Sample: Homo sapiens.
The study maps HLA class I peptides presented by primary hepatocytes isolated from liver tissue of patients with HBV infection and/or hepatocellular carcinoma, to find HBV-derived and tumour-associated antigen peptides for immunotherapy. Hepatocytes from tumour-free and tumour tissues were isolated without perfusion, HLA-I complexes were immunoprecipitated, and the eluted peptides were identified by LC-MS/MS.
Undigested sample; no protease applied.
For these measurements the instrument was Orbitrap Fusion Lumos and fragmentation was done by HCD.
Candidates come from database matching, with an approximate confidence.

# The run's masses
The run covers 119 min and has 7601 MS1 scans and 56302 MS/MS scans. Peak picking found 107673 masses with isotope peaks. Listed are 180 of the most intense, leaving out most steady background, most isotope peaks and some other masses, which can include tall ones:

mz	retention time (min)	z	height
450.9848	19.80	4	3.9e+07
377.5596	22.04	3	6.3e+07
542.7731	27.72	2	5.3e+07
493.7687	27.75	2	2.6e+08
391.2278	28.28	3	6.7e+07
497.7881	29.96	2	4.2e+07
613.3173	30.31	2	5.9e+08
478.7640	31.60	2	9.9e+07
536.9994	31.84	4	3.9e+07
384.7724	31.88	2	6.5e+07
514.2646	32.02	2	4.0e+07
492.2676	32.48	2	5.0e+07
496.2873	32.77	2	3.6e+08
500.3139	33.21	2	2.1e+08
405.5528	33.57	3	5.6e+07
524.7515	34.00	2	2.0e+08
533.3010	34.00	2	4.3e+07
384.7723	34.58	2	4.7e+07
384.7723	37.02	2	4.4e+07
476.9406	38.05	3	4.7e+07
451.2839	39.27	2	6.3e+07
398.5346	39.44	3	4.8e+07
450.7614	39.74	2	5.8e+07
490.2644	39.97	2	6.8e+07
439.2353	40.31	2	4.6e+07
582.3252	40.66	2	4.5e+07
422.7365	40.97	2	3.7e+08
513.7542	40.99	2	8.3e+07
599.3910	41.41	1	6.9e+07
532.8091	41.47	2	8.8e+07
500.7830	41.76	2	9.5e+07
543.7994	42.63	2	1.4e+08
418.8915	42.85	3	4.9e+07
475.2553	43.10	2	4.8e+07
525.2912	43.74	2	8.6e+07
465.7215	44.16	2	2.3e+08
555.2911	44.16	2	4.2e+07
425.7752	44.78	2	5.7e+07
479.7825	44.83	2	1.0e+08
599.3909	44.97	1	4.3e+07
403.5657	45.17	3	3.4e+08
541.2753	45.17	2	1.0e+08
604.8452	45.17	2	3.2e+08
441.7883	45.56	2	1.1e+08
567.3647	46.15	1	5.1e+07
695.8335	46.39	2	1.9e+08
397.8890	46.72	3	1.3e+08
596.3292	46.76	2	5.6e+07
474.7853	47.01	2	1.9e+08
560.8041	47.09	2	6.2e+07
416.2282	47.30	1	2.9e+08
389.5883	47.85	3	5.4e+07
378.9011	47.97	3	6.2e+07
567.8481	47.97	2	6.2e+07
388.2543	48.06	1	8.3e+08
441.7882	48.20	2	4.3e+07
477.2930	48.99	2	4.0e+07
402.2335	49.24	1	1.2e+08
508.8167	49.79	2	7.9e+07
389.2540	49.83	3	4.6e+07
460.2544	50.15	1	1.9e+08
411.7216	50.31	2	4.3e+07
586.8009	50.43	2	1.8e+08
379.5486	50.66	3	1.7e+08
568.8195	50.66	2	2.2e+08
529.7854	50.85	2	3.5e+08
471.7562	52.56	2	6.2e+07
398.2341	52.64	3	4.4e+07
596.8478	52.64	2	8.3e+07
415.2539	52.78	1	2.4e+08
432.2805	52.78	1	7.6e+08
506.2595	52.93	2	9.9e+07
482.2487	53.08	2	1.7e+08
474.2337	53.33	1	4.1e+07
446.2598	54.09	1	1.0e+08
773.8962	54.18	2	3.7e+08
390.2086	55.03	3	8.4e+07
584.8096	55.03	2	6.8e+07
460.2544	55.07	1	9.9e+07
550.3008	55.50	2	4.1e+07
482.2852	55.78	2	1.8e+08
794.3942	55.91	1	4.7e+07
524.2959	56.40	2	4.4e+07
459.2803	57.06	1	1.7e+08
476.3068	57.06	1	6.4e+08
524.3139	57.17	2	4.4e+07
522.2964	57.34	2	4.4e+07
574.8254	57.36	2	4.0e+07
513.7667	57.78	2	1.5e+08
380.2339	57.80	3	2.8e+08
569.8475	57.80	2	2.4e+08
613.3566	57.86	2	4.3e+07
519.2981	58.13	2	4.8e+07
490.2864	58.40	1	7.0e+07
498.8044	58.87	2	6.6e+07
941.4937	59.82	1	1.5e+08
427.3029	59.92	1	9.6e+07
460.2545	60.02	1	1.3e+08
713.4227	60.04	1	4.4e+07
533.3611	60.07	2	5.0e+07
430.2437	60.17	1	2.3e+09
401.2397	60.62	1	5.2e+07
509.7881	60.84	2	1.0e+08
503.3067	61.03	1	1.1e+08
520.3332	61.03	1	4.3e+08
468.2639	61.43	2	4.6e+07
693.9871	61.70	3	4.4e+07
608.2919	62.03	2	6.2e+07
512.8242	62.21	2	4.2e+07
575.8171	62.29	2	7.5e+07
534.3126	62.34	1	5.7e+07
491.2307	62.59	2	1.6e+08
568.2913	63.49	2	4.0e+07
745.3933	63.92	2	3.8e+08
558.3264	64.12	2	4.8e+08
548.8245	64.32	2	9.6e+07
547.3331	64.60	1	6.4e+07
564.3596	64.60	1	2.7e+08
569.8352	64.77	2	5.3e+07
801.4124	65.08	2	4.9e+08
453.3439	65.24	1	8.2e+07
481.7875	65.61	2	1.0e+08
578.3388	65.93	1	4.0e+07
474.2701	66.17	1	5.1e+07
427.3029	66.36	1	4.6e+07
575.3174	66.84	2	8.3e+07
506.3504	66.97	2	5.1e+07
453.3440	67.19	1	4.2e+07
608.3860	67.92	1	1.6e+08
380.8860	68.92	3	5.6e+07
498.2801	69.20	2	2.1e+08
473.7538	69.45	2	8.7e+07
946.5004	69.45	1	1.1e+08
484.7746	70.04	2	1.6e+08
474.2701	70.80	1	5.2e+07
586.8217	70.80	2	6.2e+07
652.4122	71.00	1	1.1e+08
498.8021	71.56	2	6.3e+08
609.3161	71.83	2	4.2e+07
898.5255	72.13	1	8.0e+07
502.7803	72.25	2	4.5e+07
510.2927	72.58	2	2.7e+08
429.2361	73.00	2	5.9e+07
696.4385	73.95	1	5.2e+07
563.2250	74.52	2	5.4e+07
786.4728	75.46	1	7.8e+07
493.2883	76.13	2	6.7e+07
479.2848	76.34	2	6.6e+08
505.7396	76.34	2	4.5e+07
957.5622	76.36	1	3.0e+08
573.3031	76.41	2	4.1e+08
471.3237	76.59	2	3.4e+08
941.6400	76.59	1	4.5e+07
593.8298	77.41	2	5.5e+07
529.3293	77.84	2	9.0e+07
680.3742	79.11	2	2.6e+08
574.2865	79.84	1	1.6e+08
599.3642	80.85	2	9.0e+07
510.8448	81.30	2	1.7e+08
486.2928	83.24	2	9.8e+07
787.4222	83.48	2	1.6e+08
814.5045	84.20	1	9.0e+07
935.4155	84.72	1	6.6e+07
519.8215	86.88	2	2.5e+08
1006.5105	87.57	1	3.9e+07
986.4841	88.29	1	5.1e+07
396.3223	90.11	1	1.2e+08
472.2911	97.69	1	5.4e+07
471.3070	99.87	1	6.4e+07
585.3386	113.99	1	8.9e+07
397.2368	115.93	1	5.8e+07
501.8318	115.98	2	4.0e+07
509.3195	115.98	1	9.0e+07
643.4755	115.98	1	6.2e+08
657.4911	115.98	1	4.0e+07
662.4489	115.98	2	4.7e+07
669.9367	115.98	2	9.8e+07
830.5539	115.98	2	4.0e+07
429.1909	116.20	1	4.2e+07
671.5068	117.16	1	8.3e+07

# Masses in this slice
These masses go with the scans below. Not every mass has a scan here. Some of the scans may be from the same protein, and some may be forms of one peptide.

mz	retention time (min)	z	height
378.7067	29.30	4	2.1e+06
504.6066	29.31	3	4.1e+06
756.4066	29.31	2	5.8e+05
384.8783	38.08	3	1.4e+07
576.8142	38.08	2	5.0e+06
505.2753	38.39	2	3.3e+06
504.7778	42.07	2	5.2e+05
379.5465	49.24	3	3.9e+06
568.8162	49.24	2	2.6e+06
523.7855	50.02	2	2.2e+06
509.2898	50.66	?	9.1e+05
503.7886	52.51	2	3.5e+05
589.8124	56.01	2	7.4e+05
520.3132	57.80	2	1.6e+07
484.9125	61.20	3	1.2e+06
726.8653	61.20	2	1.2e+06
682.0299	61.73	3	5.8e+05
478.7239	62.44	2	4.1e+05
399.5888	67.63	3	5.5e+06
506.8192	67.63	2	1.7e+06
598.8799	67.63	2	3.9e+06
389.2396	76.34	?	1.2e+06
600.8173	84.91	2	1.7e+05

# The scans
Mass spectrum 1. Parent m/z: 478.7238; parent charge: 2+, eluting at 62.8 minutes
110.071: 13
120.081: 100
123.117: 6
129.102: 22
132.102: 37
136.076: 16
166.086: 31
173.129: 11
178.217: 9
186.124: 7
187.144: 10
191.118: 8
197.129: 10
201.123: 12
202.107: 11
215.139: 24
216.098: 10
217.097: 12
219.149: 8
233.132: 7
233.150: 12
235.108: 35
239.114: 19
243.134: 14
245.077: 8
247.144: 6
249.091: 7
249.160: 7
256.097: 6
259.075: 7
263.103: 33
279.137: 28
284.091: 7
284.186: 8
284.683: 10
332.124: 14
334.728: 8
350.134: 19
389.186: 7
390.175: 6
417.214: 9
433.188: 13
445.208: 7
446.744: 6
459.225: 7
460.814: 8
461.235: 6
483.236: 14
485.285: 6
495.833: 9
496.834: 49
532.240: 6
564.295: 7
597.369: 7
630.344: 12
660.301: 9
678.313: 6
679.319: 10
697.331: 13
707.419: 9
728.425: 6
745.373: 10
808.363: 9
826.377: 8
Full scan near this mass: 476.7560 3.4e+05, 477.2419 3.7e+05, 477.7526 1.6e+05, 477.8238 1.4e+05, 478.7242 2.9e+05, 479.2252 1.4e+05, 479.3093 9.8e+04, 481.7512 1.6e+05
Explained peaks: 132.102 y1 +L; 279.137 y2 +M[+15.9949]; 263.103 b2 +FD; 350.134 b3 +S; 678.313 b6 +LSQ; 215.139 y2-CH4SO; 389.186 y3-H2O; 630.344 y6-CH4SO; 745.373 y7-CH4SO; 332.124 b3-H2O; 445.208 b4-H2O; 532.240 b5-H2O; 660.301 b6-H2O; 235.108 a2; 120.081 immonium F
Proposed peptide: FDSLSQM[+15.9949]L - 85%
Source protein: Coatomer subunit zeta-1 (COPZ1, P61923)

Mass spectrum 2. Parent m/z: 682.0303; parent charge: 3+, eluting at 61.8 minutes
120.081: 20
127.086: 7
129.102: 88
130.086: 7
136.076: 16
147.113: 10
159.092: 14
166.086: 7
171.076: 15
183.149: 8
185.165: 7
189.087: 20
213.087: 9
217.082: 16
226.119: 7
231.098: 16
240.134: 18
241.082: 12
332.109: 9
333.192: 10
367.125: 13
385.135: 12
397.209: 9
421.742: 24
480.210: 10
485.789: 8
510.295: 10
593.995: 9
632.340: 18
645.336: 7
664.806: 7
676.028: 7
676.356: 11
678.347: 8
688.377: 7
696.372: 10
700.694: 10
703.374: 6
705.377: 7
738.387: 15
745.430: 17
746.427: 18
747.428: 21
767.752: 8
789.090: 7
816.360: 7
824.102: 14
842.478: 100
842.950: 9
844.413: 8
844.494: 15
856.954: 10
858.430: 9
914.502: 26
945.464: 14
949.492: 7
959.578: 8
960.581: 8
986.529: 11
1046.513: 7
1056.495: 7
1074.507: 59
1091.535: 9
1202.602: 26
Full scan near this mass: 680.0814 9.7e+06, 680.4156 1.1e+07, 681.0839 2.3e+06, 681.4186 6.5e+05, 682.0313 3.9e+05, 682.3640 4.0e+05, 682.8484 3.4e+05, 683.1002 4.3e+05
Explained peaks: 147.113 y1 +K; 333.192 y2 +W; 632.340 y5 +GEL; 745.430 y6 +L; 842.478 y7 +P; 421.742 y7++; 485.789 y8++ +K; 914.502 y16++; 217.082 b2 +SE; 332.109 b3 +D; 844.413 b8; 945.464 b9 +T; 1074.507 b10 +E; 1202.602 b11 +K; 949.492 b17++; 129.102 y1-H2O; 130.086 y1-NH3; 385.135 b4-H2O; 1056.495 b10-H2O; 189.087 a2; 1046.513 a10; 676.028 parent-H2O+++; 676.356 parent-NH3+++; 213.087 int TE-H2O; 231.098 int TE; 397.209 int PLGE; 510.295 int PLGEL; 696.372 int PLGELW; 159.092 immonium W
Proposed peptide: SEDAIRTATEKPLGELWK - 99%
Source protein: Thymidylate kinase (DTYMK, P23919)

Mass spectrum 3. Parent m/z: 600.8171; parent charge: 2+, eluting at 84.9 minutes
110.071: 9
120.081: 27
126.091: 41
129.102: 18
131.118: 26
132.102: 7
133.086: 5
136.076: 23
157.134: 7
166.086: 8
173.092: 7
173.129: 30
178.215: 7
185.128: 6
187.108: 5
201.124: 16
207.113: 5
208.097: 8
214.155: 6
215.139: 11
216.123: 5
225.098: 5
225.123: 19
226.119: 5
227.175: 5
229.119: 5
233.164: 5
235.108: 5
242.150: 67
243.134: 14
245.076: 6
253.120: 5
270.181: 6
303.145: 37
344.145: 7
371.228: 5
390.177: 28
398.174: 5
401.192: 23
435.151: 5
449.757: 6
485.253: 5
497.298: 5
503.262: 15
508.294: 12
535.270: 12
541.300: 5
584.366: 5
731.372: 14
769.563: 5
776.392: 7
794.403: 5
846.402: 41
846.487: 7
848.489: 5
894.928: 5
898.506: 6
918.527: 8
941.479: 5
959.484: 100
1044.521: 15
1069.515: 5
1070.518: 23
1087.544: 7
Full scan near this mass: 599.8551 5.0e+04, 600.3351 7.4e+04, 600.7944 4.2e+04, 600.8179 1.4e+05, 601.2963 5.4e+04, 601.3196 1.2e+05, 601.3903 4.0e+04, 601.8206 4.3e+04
Explained peaks: 166.086 y1 +F; 303.145 y2 +H; 390.177 y3 +S; 503.262 y4 +L; 731.372 y6 +EV; 846.402 y7 +D; 959.484 y8 +I; 1087.544 y9 +Q; 242.150 b2 +IQ; 485.253 y4-H2O; 941.479 y8-H2O; 1070.518 y9-NH3; 535.270 y9-H2O++; 225.123 b2-NH3; 214.155 a2; 173.129 int LS-CO; 201.124 int LS; 225.098 int SH; 229.119 int ID; 245.076 int DE; 344.145 int DEV; 110.071 immonium H; 120.081 immonium F
Proposed peptide: IQIDEVLSHF - 99%
Source protein: ATP-dependent RNA helicase DDX55 (DDX55, Q8NHQ9)

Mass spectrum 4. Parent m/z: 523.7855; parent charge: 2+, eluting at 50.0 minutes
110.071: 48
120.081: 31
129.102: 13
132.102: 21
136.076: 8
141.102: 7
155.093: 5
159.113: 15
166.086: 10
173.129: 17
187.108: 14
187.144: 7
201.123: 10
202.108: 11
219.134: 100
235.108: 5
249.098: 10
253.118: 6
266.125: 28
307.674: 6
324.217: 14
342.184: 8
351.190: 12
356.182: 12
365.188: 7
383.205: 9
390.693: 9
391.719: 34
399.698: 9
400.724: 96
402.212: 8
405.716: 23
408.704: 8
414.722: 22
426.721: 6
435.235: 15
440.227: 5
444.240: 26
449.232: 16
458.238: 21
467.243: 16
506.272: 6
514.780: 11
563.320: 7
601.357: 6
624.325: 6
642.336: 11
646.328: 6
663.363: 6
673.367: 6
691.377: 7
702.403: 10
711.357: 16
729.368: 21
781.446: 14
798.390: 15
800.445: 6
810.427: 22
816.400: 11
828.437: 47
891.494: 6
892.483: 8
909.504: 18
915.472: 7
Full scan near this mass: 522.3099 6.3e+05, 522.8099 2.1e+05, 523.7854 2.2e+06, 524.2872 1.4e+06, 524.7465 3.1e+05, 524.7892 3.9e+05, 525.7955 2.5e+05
Explained peaks: 132.102 y1 +L; 219.134 y2 +S; 781.446 y7; 909.504 y8 +Q; 266.125 b2 +HQ; 642.336 b5 +KTF; 729.368 b6 +S; 365.188 b6++; 828.437 b7 +V; 414.722 b7++; 915.472 b8 +S; 458.238 b8++; 201.123 y2-H2O; 891.494 y8-H2O; 892.483 y8-NH3; 249.098 b2-NH3; 624.325 b5-H2O; 711.357 b6-H2O; 356.182 b6-H2O++; 810.427 b7-H2O; 405.716 b7-H2O++; 449.232 b8-H2O++; 800.445 a7; 514.780 parent-H2O++; 159.113 int SV-CO; 187.108 int SV; 235.108 int FS; 110.071 immonium H; 120.081 immonium F
Proposed peptide: HQKTFSVSL - 99%
Source protein: Exocyst complex component 6 (EXOC6, Q8TAG9)

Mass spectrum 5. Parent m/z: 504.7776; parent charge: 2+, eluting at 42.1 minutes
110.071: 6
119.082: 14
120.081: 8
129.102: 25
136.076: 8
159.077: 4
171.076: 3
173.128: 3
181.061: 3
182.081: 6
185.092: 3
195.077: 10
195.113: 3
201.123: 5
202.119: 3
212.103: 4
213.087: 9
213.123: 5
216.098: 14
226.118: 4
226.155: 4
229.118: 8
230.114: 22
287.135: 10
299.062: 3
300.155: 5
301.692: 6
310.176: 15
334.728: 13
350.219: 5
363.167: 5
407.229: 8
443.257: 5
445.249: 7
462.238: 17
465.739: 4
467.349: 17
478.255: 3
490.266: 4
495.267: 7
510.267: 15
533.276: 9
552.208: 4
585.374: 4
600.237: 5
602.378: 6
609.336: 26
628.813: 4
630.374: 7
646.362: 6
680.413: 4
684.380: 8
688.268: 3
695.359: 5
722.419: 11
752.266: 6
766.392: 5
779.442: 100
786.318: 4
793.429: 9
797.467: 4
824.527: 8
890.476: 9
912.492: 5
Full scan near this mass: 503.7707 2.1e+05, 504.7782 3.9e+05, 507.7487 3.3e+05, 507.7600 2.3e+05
Explained peaks: 182.081 y1 +Y; 510.267 y4 +TRA; 609.336 y5 +V; 722.419 y6 +L; 779.442 y7 +G; 230.114 b2 +TQ; 287.135 b3 +G; 890.476 y8-NH3; 445.249 y8-H2O++; 212.103 b2-H2O; 213.087 b2-NH3; 202.119 a2; 136.076 immonium Y
Proposed peptide: TQGLVTRAY - 99%
Source protein: Exocyst complex component 6 (EXOC6, Q8TAG9)

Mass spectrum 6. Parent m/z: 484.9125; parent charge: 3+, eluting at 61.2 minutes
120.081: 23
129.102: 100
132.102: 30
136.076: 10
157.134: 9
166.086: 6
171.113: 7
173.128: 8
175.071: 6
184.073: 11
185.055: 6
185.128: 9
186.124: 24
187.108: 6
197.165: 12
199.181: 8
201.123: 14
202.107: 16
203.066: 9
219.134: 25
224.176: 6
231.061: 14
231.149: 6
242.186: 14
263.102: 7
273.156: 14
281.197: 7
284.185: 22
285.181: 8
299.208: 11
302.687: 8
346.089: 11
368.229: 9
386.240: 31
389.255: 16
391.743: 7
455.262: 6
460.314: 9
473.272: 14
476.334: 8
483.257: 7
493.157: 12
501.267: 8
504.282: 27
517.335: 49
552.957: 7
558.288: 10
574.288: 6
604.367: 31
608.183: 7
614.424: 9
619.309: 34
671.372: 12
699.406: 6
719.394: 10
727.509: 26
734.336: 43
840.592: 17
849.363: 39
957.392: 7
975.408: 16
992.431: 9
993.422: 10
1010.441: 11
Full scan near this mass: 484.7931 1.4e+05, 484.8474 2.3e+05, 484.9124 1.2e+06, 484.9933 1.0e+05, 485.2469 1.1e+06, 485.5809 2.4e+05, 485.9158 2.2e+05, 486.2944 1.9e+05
Explained peaks: 132.102 y1 +L; 219.134 y2 +S; 460.314 y4 +KI; 517.335 y5 +G; 604.367 y6 +S; 302.687 y6++; 719.394 y7 +D; 242.186 b2 +KL; 389.255 b3 +F; 504.282 b4 +D; 619.309 b5 +D; 734.336 b6 +D; 849.363 b7 +D; 993.422 b9 +SG; 201.123 y2-H2O; 224.176 b2-H2O; 186.124 b3-H2O++; 975.408 b9-H2O; 175.071 int DS-CO; 185.055 int DS-H2O; 203.066 int DS; 231.061 int DD; 263.102 int FD; 273.156 int SGK; 299.208 int GKI; 346.089 int DDD; 386.240 int SGKI; 493.157 int FDDD; 120.081 immonium F
Proposed peptide: KLFDDDDSGKISL - 99%
Source protein: Centrin-3 (CETN3, O15182)

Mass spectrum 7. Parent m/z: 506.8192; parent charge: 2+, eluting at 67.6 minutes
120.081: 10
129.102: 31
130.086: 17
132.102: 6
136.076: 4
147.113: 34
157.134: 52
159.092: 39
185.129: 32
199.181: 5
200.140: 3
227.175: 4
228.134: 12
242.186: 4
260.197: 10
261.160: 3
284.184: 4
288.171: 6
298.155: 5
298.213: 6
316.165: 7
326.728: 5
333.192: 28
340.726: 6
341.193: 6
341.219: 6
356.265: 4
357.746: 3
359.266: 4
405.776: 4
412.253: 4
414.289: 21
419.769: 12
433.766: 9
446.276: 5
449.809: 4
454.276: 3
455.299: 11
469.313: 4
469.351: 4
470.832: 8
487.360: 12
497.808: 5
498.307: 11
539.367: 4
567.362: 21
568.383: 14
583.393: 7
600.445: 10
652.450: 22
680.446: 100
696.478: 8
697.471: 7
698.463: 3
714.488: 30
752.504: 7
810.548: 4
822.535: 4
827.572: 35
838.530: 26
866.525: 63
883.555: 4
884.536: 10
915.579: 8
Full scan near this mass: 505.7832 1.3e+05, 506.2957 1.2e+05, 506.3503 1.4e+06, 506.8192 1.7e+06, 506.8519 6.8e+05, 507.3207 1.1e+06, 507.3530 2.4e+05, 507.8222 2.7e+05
Explained peaks: 147.113 y1 +K; 333.192 y2 +W; 446.276 y3 +L; 915.579 y7; 341.193 b3 +PSR; 454.276 b4 +I; 567.362 b5 +L; 284.184 b5++; 680.446 b6 +L; 340.726 b6++; 866.525 b7 +W; 433.766 b7++; 129.102 y1-H2O; 130.086 y1-NH3; 316.165 y2-NH3; 539.367 a5; 652.450 a6; 838.530 a7; 497.808 parent-H2O++; 498.307 parent-NH3++; 199.181 int IL-CO; 227.175 int IL; 159.092 immonium W
Proposed peptide: PSRILLWK - 95%
Source protein: Matrix remodeling-associated protein 8 (MXRA8, Q9BRK3)
Probably co-isolated: ALLNIKVKL, 2+, precursor 506.35. Ions: 132.102 y1; 185.129 b2; 260.197 y2; 298.213 b3; 359.266 y3; 412.253 b4; 487.360 y4; 600.445 y5; 714.488 y6; 752.504 b7; 827.572 y7

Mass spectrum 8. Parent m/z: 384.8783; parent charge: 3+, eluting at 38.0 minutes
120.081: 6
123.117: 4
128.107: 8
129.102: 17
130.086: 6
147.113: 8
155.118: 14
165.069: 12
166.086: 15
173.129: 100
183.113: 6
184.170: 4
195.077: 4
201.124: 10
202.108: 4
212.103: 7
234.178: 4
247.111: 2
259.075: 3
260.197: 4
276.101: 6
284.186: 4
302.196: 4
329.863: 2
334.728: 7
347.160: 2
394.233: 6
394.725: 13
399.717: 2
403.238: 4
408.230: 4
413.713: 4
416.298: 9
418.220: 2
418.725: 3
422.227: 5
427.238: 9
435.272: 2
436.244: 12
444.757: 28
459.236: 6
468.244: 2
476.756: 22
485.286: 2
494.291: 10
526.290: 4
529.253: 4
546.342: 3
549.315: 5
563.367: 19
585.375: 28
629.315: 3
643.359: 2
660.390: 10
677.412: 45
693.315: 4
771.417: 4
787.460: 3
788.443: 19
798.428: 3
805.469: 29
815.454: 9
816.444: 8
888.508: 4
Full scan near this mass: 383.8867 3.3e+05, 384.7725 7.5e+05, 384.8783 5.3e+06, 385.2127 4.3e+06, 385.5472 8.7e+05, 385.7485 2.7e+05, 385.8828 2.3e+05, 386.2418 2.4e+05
Explained peaks: 147.113 y1 +K; 260.197 y2 +L; 416.298 y3 +R; 563.367 y4 +F; 677.412 y5 +N; 805.469 y6 +Q; 403.238 y6++; 476.756 y7++ +M[+15.9949]; 526.290 y8++ +V; 201.124 b2 +TV; 129.102 y1-H2O; 130.086 y1-NH3; 546.342 y4-NH3; 660.390 y5-NH3; 788.443 y6-NH3; 394.725 y6-NH3++; 888.508 y7-CH4SO; 444.757 y7-CH4SO++; 468.244 y7-NH3++; 494.291 y8-CH4SO++; 183.113 b2-H2O; 173.129 a2; 247.111 int VM[+15.9949]; 276.101 int M[+15.9949]Q; 418.220 int NFR; 120.081 immonium F
Proposed peptide: TVM[+15.9949]QNFRLK - 99%
Source protein: Cytochrome P450 2A6 (CYP2A6, P11509) (or a close relative)

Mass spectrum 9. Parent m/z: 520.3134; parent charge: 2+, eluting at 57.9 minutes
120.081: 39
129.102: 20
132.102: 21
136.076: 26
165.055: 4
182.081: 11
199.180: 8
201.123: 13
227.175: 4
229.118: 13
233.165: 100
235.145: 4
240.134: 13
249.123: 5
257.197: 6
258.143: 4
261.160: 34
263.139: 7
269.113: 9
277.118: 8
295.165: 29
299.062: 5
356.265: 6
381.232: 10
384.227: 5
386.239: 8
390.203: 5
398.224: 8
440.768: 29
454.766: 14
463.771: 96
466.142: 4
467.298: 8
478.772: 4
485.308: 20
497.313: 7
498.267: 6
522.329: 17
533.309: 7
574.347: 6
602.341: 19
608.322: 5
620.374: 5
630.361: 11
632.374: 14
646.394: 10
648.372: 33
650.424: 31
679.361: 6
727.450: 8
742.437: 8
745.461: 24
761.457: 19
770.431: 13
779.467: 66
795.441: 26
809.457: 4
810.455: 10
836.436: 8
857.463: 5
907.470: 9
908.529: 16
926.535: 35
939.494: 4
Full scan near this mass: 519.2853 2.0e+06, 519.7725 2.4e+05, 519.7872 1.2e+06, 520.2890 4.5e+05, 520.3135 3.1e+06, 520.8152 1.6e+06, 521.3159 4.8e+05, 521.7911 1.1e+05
Explained peaks: 132.102 y1 +L; 295.165 y2 +Y; 522.329 y4 +KV; 650.424 y5 +K; 779.467 y6 +E; 926.535 y7 +F; 463.771 y7++; 261.160 b2 +LF; 390.203 b3 +E; 646.394 b5 +KK; 745.461 b6 +V; 908.529 b7 +Y; 454.766 b7++; 761.457 y6-H2O; 381.232 y6-H2O++; 727.450 b6-H2O; 233.165 a2; 235.145 int VY-CO; 240.134 int EK-H2O; 249.123 int FE-CO; 257.197 int KK; 258.143 int EK; 263.139 int VY; 277.118 int FE; 356.265 int KKV; 386.239 int EKK; 485.308 int EKKV; 533.309 int FEKK; 120.081 immonium F; 136.076 immonium Y
Proposed peptide: LFEKKVYL - 99%
Source protein: Plasminogen (PLG, P00747)

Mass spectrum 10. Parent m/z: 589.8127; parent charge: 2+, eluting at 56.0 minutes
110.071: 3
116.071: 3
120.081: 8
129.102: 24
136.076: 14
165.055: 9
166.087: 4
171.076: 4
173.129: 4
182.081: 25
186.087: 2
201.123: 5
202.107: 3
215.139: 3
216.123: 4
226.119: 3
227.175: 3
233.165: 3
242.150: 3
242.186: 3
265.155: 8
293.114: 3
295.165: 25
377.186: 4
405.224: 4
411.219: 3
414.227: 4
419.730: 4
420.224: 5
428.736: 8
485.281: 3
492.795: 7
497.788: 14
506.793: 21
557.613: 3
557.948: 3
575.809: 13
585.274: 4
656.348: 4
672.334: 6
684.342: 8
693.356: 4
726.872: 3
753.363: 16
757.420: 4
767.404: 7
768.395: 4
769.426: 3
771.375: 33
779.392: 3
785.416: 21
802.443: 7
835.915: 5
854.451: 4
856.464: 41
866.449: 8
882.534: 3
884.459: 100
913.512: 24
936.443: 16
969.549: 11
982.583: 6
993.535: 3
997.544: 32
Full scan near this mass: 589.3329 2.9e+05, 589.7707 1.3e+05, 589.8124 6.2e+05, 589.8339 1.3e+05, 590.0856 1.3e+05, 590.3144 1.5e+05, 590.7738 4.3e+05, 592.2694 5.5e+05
Explained peaks: 182.081 y1 +Y; 295.165 y2 +L; 993.535 y8; 186.087 b2 +GQ; 585.274 b5 +NRE; 684.342 b6 +V; 771.375 b7 +S; 884.459 b8 +I; 997.544 b9 +L; 753.363 b7-H2O; 377.186 b7-H2O++; 866.449 b8-H2O; 656.348 a6; 856.464 a8; 969.549 a9; 173.129 int SI-CO; 201.123 int SI; 227.175 int IL; 136.076 immonium Y
Proposed peptide: GQNREVSILY - 99%
Source protein: MORC family CW-type zinc finger protein 4 (MORC4, Q8TE76)

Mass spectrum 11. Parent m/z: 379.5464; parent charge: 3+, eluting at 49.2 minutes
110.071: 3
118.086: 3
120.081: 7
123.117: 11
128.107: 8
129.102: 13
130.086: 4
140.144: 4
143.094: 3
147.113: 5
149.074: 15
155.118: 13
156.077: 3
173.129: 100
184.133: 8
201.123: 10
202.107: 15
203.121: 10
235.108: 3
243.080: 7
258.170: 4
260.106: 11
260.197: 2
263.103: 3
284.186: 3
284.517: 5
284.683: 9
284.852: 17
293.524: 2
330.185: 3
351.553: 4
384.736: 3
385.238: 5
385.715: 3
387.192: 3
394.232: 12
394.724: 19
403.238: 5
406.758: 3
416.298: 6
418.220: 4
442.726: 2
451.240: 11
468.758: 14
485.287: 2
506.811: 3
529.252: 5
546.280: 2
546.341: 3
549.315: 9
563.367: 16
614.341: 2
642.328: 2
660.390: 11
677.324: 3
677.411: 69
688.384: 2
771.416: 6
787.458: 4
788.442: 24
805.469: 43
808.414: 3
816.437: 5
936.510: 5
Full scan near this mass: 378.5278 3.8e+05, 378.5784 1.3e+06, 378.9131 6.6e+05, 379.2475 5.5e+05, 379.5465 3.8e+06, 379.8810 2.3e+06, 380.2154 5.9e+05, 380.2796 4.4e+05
Against scan 8, this peptide measures about 16.00 Da lighter. The peaks in common include that scan's b2, y1, y2, y3, y4, y5, y6 and y6++. Shifted by that mass, divided by the ion's charge: that scan's y7++ to 468.758.
Explained peaks: 147.113 y1 +K; 260.197 y2 +L; 416.298 y3 +R; 563.367 y4 +F; 677.411 y5 +N; 805.469 y6 +Q; 403.238 y6++; 936.510 y7 +M; 468.758 y7++; 201.123 b2 +TV; 129.102 y1-H2O; 130.086 y1-NH3; 546.341 y4-NH3; 660.390 y5-NH3; 788.442 y6-NH3; 394.724 y6-NH3++; 173.129 a2; 260.106 int MQ; 418.220 int NFR; 546.280 int QNFR; 120.081 immonium F
Proposed peptide: TVMQNFRLK - 99%
Source protein: Cytochrome P450 2A6 (CYP2A6, P11509) (or a close relative)

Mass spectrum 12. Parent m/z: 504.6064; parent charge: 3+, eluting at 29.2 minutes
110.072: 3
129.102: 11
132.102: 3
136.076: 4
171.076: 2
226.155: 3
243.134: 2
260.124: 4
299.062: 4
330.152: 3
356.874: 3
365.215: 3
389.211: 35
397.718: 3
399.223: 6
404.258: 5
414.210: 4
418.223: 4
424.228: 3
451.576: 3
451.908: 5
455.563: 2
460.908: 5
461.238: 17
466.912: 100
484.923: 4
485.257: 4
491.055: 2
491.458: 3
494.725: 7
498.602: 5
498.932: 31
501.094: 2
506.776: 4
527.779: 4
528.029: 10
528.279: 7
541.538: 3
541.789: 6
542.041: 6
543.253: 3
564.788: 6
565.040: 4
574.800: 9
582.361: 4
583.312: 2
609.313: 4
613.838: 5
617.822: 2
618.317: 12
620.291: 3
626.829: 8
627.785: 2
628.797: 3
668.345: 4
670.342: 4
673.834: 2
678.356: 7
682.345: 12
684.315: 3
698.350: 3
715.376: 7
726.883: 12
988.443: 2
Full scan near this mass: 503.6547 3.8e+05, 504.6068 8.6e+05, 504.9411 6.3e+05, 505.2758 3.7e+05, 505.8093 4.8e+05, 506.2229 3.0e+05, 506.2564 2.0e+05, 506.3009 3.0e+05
Explained peaks: 132.102 y1 +L; 618.317 y5; 715.376 y6 +P; 613.838 y10++; 678.356 y11++ +E; 414.210 b3 +REQ; 399.223 b6++ +LNR; 583.312 b9++ +PRD; 626.829 b10++ +S; 243.134 y2-NH3; 698.350 y6-NH3; 574.800 b9-NH3++; 617.822 b10-H2O++; 682.345 b11-NH3++; 498.602 parent-H2O+++; 498.932 parent-NH3+++
Proposed peptide: REQLNRPRDSQL - 99%
Source protein: Small ribosomal subunit protein mS34 (MRPS34, P82930)

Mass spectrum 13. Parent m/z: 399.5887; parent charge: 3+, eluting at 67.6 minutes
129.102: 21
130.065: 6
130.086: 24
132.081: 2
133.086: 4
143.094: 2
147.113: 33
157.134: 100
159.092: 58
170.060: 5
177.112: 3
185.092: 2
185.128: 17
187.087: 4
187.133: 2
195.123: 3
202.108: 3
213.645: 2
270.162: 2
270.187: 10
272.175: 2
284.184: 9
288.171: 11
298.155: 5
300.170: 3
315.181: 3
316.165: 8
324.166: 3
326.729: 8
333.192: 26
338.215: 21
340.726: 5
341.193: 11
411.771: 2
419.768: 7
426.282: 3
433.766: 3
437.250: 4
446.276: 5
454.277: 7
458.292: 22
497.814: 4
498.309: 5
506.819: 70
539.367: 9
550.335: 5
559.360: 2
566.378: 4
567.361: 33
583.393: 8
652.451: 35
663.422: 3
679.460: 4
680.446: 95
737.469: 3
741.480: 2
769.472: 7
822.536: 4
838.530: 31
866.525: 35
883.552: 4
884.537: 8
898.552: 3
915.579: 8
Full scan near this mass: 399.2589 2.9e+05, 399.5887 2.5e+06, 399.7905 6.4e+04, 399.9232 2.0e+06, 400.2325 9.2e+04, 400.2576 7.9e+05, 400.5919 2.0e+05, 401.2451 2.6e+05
Against scan 7, this peptide measures about 184.12 Da heavier. Recurring here: scan 7's y1, y2, y3 and y7.
Explained peaks: 147.113 y1 +K; 333.192 y2 +W; 446.276 y3 +L; 559.360 y4 +L; 915.579 y7 +SRI; 458.292 y7++; 506.819 y8++ +P; 338.215 y8+++; 185.128 b2 +AL; 129.102 y1-H2O; 130.086 y1-NH3; 315.181 y2-H2O; 316.165 y2-NH3; 898.552 y7-NH3; 497.814 y8-H2O++; 498.309 y8-NH3++; 157.134 a2; 185.092 int PS; 272.175 int LW-CO; 300.170 int LW; 341.193 int PSR; 454.277 int LPSR; 567.361 int PSRIL; 680.446 int PSRILL; 159.092 immonium W
Proposed peptide: ALPSRILLWK - 99%
Source protein: Matrix remodeling-associated protein 8 (MXRA8, Q9BRK3)

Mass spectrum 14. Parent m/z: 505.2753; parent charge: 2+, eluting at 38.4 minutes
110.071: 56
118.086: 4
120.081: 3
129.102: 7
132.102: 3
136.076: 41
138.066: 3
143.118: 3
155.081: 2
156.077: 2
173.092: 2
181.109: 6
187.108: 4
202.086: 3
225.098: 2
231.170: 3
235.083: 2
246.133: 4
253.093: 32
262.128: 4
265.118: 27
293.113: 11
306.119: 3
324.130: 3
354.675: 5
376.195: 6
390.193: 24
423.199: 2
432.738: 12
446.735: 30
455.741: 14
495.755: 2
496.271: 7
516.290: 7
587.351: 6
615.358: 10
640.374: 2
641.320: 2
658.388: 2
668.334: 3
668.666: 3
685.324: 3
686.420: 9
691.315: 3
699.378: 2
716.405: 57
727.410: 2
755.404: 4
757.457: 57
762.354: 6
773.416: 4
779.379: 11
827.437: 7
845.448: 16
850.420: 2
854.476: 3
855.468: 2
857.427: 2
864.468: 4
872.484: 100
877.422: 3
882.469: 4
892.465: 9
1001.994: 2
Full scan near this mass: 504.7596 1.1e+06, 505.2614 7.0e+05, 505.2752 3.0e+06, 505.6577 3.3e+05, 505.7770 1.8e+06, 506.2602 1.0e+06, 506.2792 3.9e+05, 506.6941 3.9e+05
Explained peaks: 118.086 y1 +V; 231.170 y2 +L; 587.351 y5 +REA; 686.420 y6 +V; 757.457 y7 +A; 872.484 y8 +D; 253.093 b2 +HD; 324.130 b3 +A; 423.199 b4 +V; 354.675 b6++ +RE; 779.379 b7 +A; 390.193 b7++; 892.465 b8 +L; 446.735 b8++; 854.476 y8-H2O; 235.083 b2-H2O; 306.119 b3-H2O; 691.315 b6-NH3; 762.354 b7-NH3; 225.098 a2; 864.468 a8; 496.271 parent-H2O++; 110.071 immonium H
Proposed peptide: HDAVREALV - 99%
Source protein: Cytochrome P450 2A6 (CYP2A6, P11509) (or a close relative)

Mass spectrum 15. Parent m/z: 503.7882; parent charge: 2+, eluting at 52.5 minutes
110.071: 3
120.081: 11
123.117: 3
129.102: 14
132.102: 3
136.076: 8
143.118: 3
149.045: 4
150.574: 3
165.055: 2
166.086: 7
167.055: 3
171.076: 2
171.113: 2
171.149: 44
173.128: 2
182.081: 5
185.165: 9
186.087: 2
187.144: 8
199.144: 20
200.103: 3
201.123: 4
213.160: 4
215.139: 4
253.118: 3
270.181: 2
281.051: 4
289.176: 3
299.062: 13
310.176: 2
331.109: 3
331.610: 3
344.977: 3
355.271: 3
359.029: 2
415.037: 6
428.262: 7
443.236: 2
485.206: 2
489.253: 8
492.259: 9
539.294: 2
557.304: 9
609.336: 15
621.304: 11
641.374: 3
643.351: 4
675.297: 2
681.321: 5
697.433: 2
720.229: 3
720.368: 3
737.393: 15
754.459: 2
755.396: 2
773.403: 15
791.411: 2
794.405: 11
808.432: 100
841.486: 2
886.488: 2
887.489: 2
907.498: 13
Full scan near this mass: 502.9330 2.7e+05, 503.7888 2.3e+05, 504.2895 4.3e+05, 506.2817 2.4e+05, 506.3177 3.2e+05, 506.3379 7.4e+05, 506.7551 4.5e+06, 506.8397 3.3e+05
Explained peaks: 166.086 y1 +F; 253.118 y2 +S; 609.336 y5 +SRI; 737.393 y6 +Q; 808.432 y7 +A; 907.498 y8 +V; 199.144 b2 +VV; 270.181 b3 +A; 641.374 b6 +QSR; 754.459 b7 +I; 841.486 b8 +S; 720.368 y6-NH3; 791.411 y7-NH3; 171.149 a2; 143.118 int VA-CO; 171.113 int VA; 173.128 int IS-CO; 200.103 int AQ; 201.123 int IS; 443.236 int AQSR; 120.081 immonium F
Proposed peptide: VVAQSRISF - 99%
Source protein: DDB1- and CUL4-associated factor 1 (DCAF1, Q9Y4B6)

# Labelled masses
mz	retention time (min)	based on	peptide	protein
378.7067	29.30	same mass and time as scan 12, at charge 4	REQLNRPRDSQL	MRPS34
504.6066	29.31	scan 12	REQLNRPRDSQL	MRPS34
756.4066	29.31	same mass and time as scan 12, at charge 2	REQLNRPRDSQL	MRPS34
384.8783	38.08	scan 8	TVM[+15.9949]QNFRLK	CYP2A6 (or a close relative)
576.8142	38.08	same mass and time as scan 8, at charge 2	TVM[+15.9949]QNFRLK	CYP2A6 (or a close relative)
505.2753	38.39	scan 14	HDAVREALV	CYP2A6 (or a close relative)
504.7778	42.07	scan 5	TQGLVTRAY	EXOC6
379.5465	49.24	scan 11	TVMQNFRLK	CYP2A6 (or a close relative)
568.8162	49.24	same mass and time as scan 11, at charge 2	TVMQNFRLK	CYP2A6 (or a close relative)
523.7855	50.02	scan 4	HQKTFSVSL	EXOC6
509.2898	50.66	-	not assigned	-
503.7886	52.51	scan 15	VVAQSRISF	DCAF1
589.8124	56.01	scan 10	GQNREVSILY	MORC4
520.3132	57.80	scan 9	LFEKKVYL	PLG
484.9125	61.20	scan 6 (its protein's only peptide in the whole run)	KLFDDDDSGKISL	CETN3 (rests on one peptide)
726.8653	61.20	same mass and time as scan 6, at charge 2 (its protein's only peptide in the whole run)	KLFDDDDSGKISL	CETN3 (rests on one peptide)
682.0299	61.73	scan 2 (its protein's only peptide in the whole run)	SEDAIRTATEKPLGELWK	DTYMK (rests on one peptide)
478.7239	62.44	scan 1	FDSLSQM[+15.9949]L	COPZ1
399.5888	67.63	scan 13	ALPSRILLWK	MXRA8
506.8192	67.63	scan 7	PSRILLWK	MXRA8
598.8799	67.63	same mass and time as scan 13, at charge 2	ALPSRILLWK	MXRA8
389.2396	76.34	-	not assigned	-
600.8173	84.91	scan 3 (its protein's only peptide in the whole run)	IQIDEVLSHF	DDX55 (rests on one peptide)

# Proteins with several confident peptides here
- Scans 4 and 5: 2 peptides of Exocyst complex component 6 (EXOC6, Q8TAG9). These scans cover residues 224-232 and 352-360 of its 804 residues.
- Scans 7 and 13: 2 peptides of Matrix remodeling-associated protein 8 (MXRA8, Q9BRK3). These scans cover residues 2-11 of its 442 residues.
- Scans 8, 11 and 14: 2 peptides of Cytochrome P450 2A6 (CYP2A6, P11509). These scans cover residues 84-92 and 455-463 of its 494 residues. Each could also come from a close relative.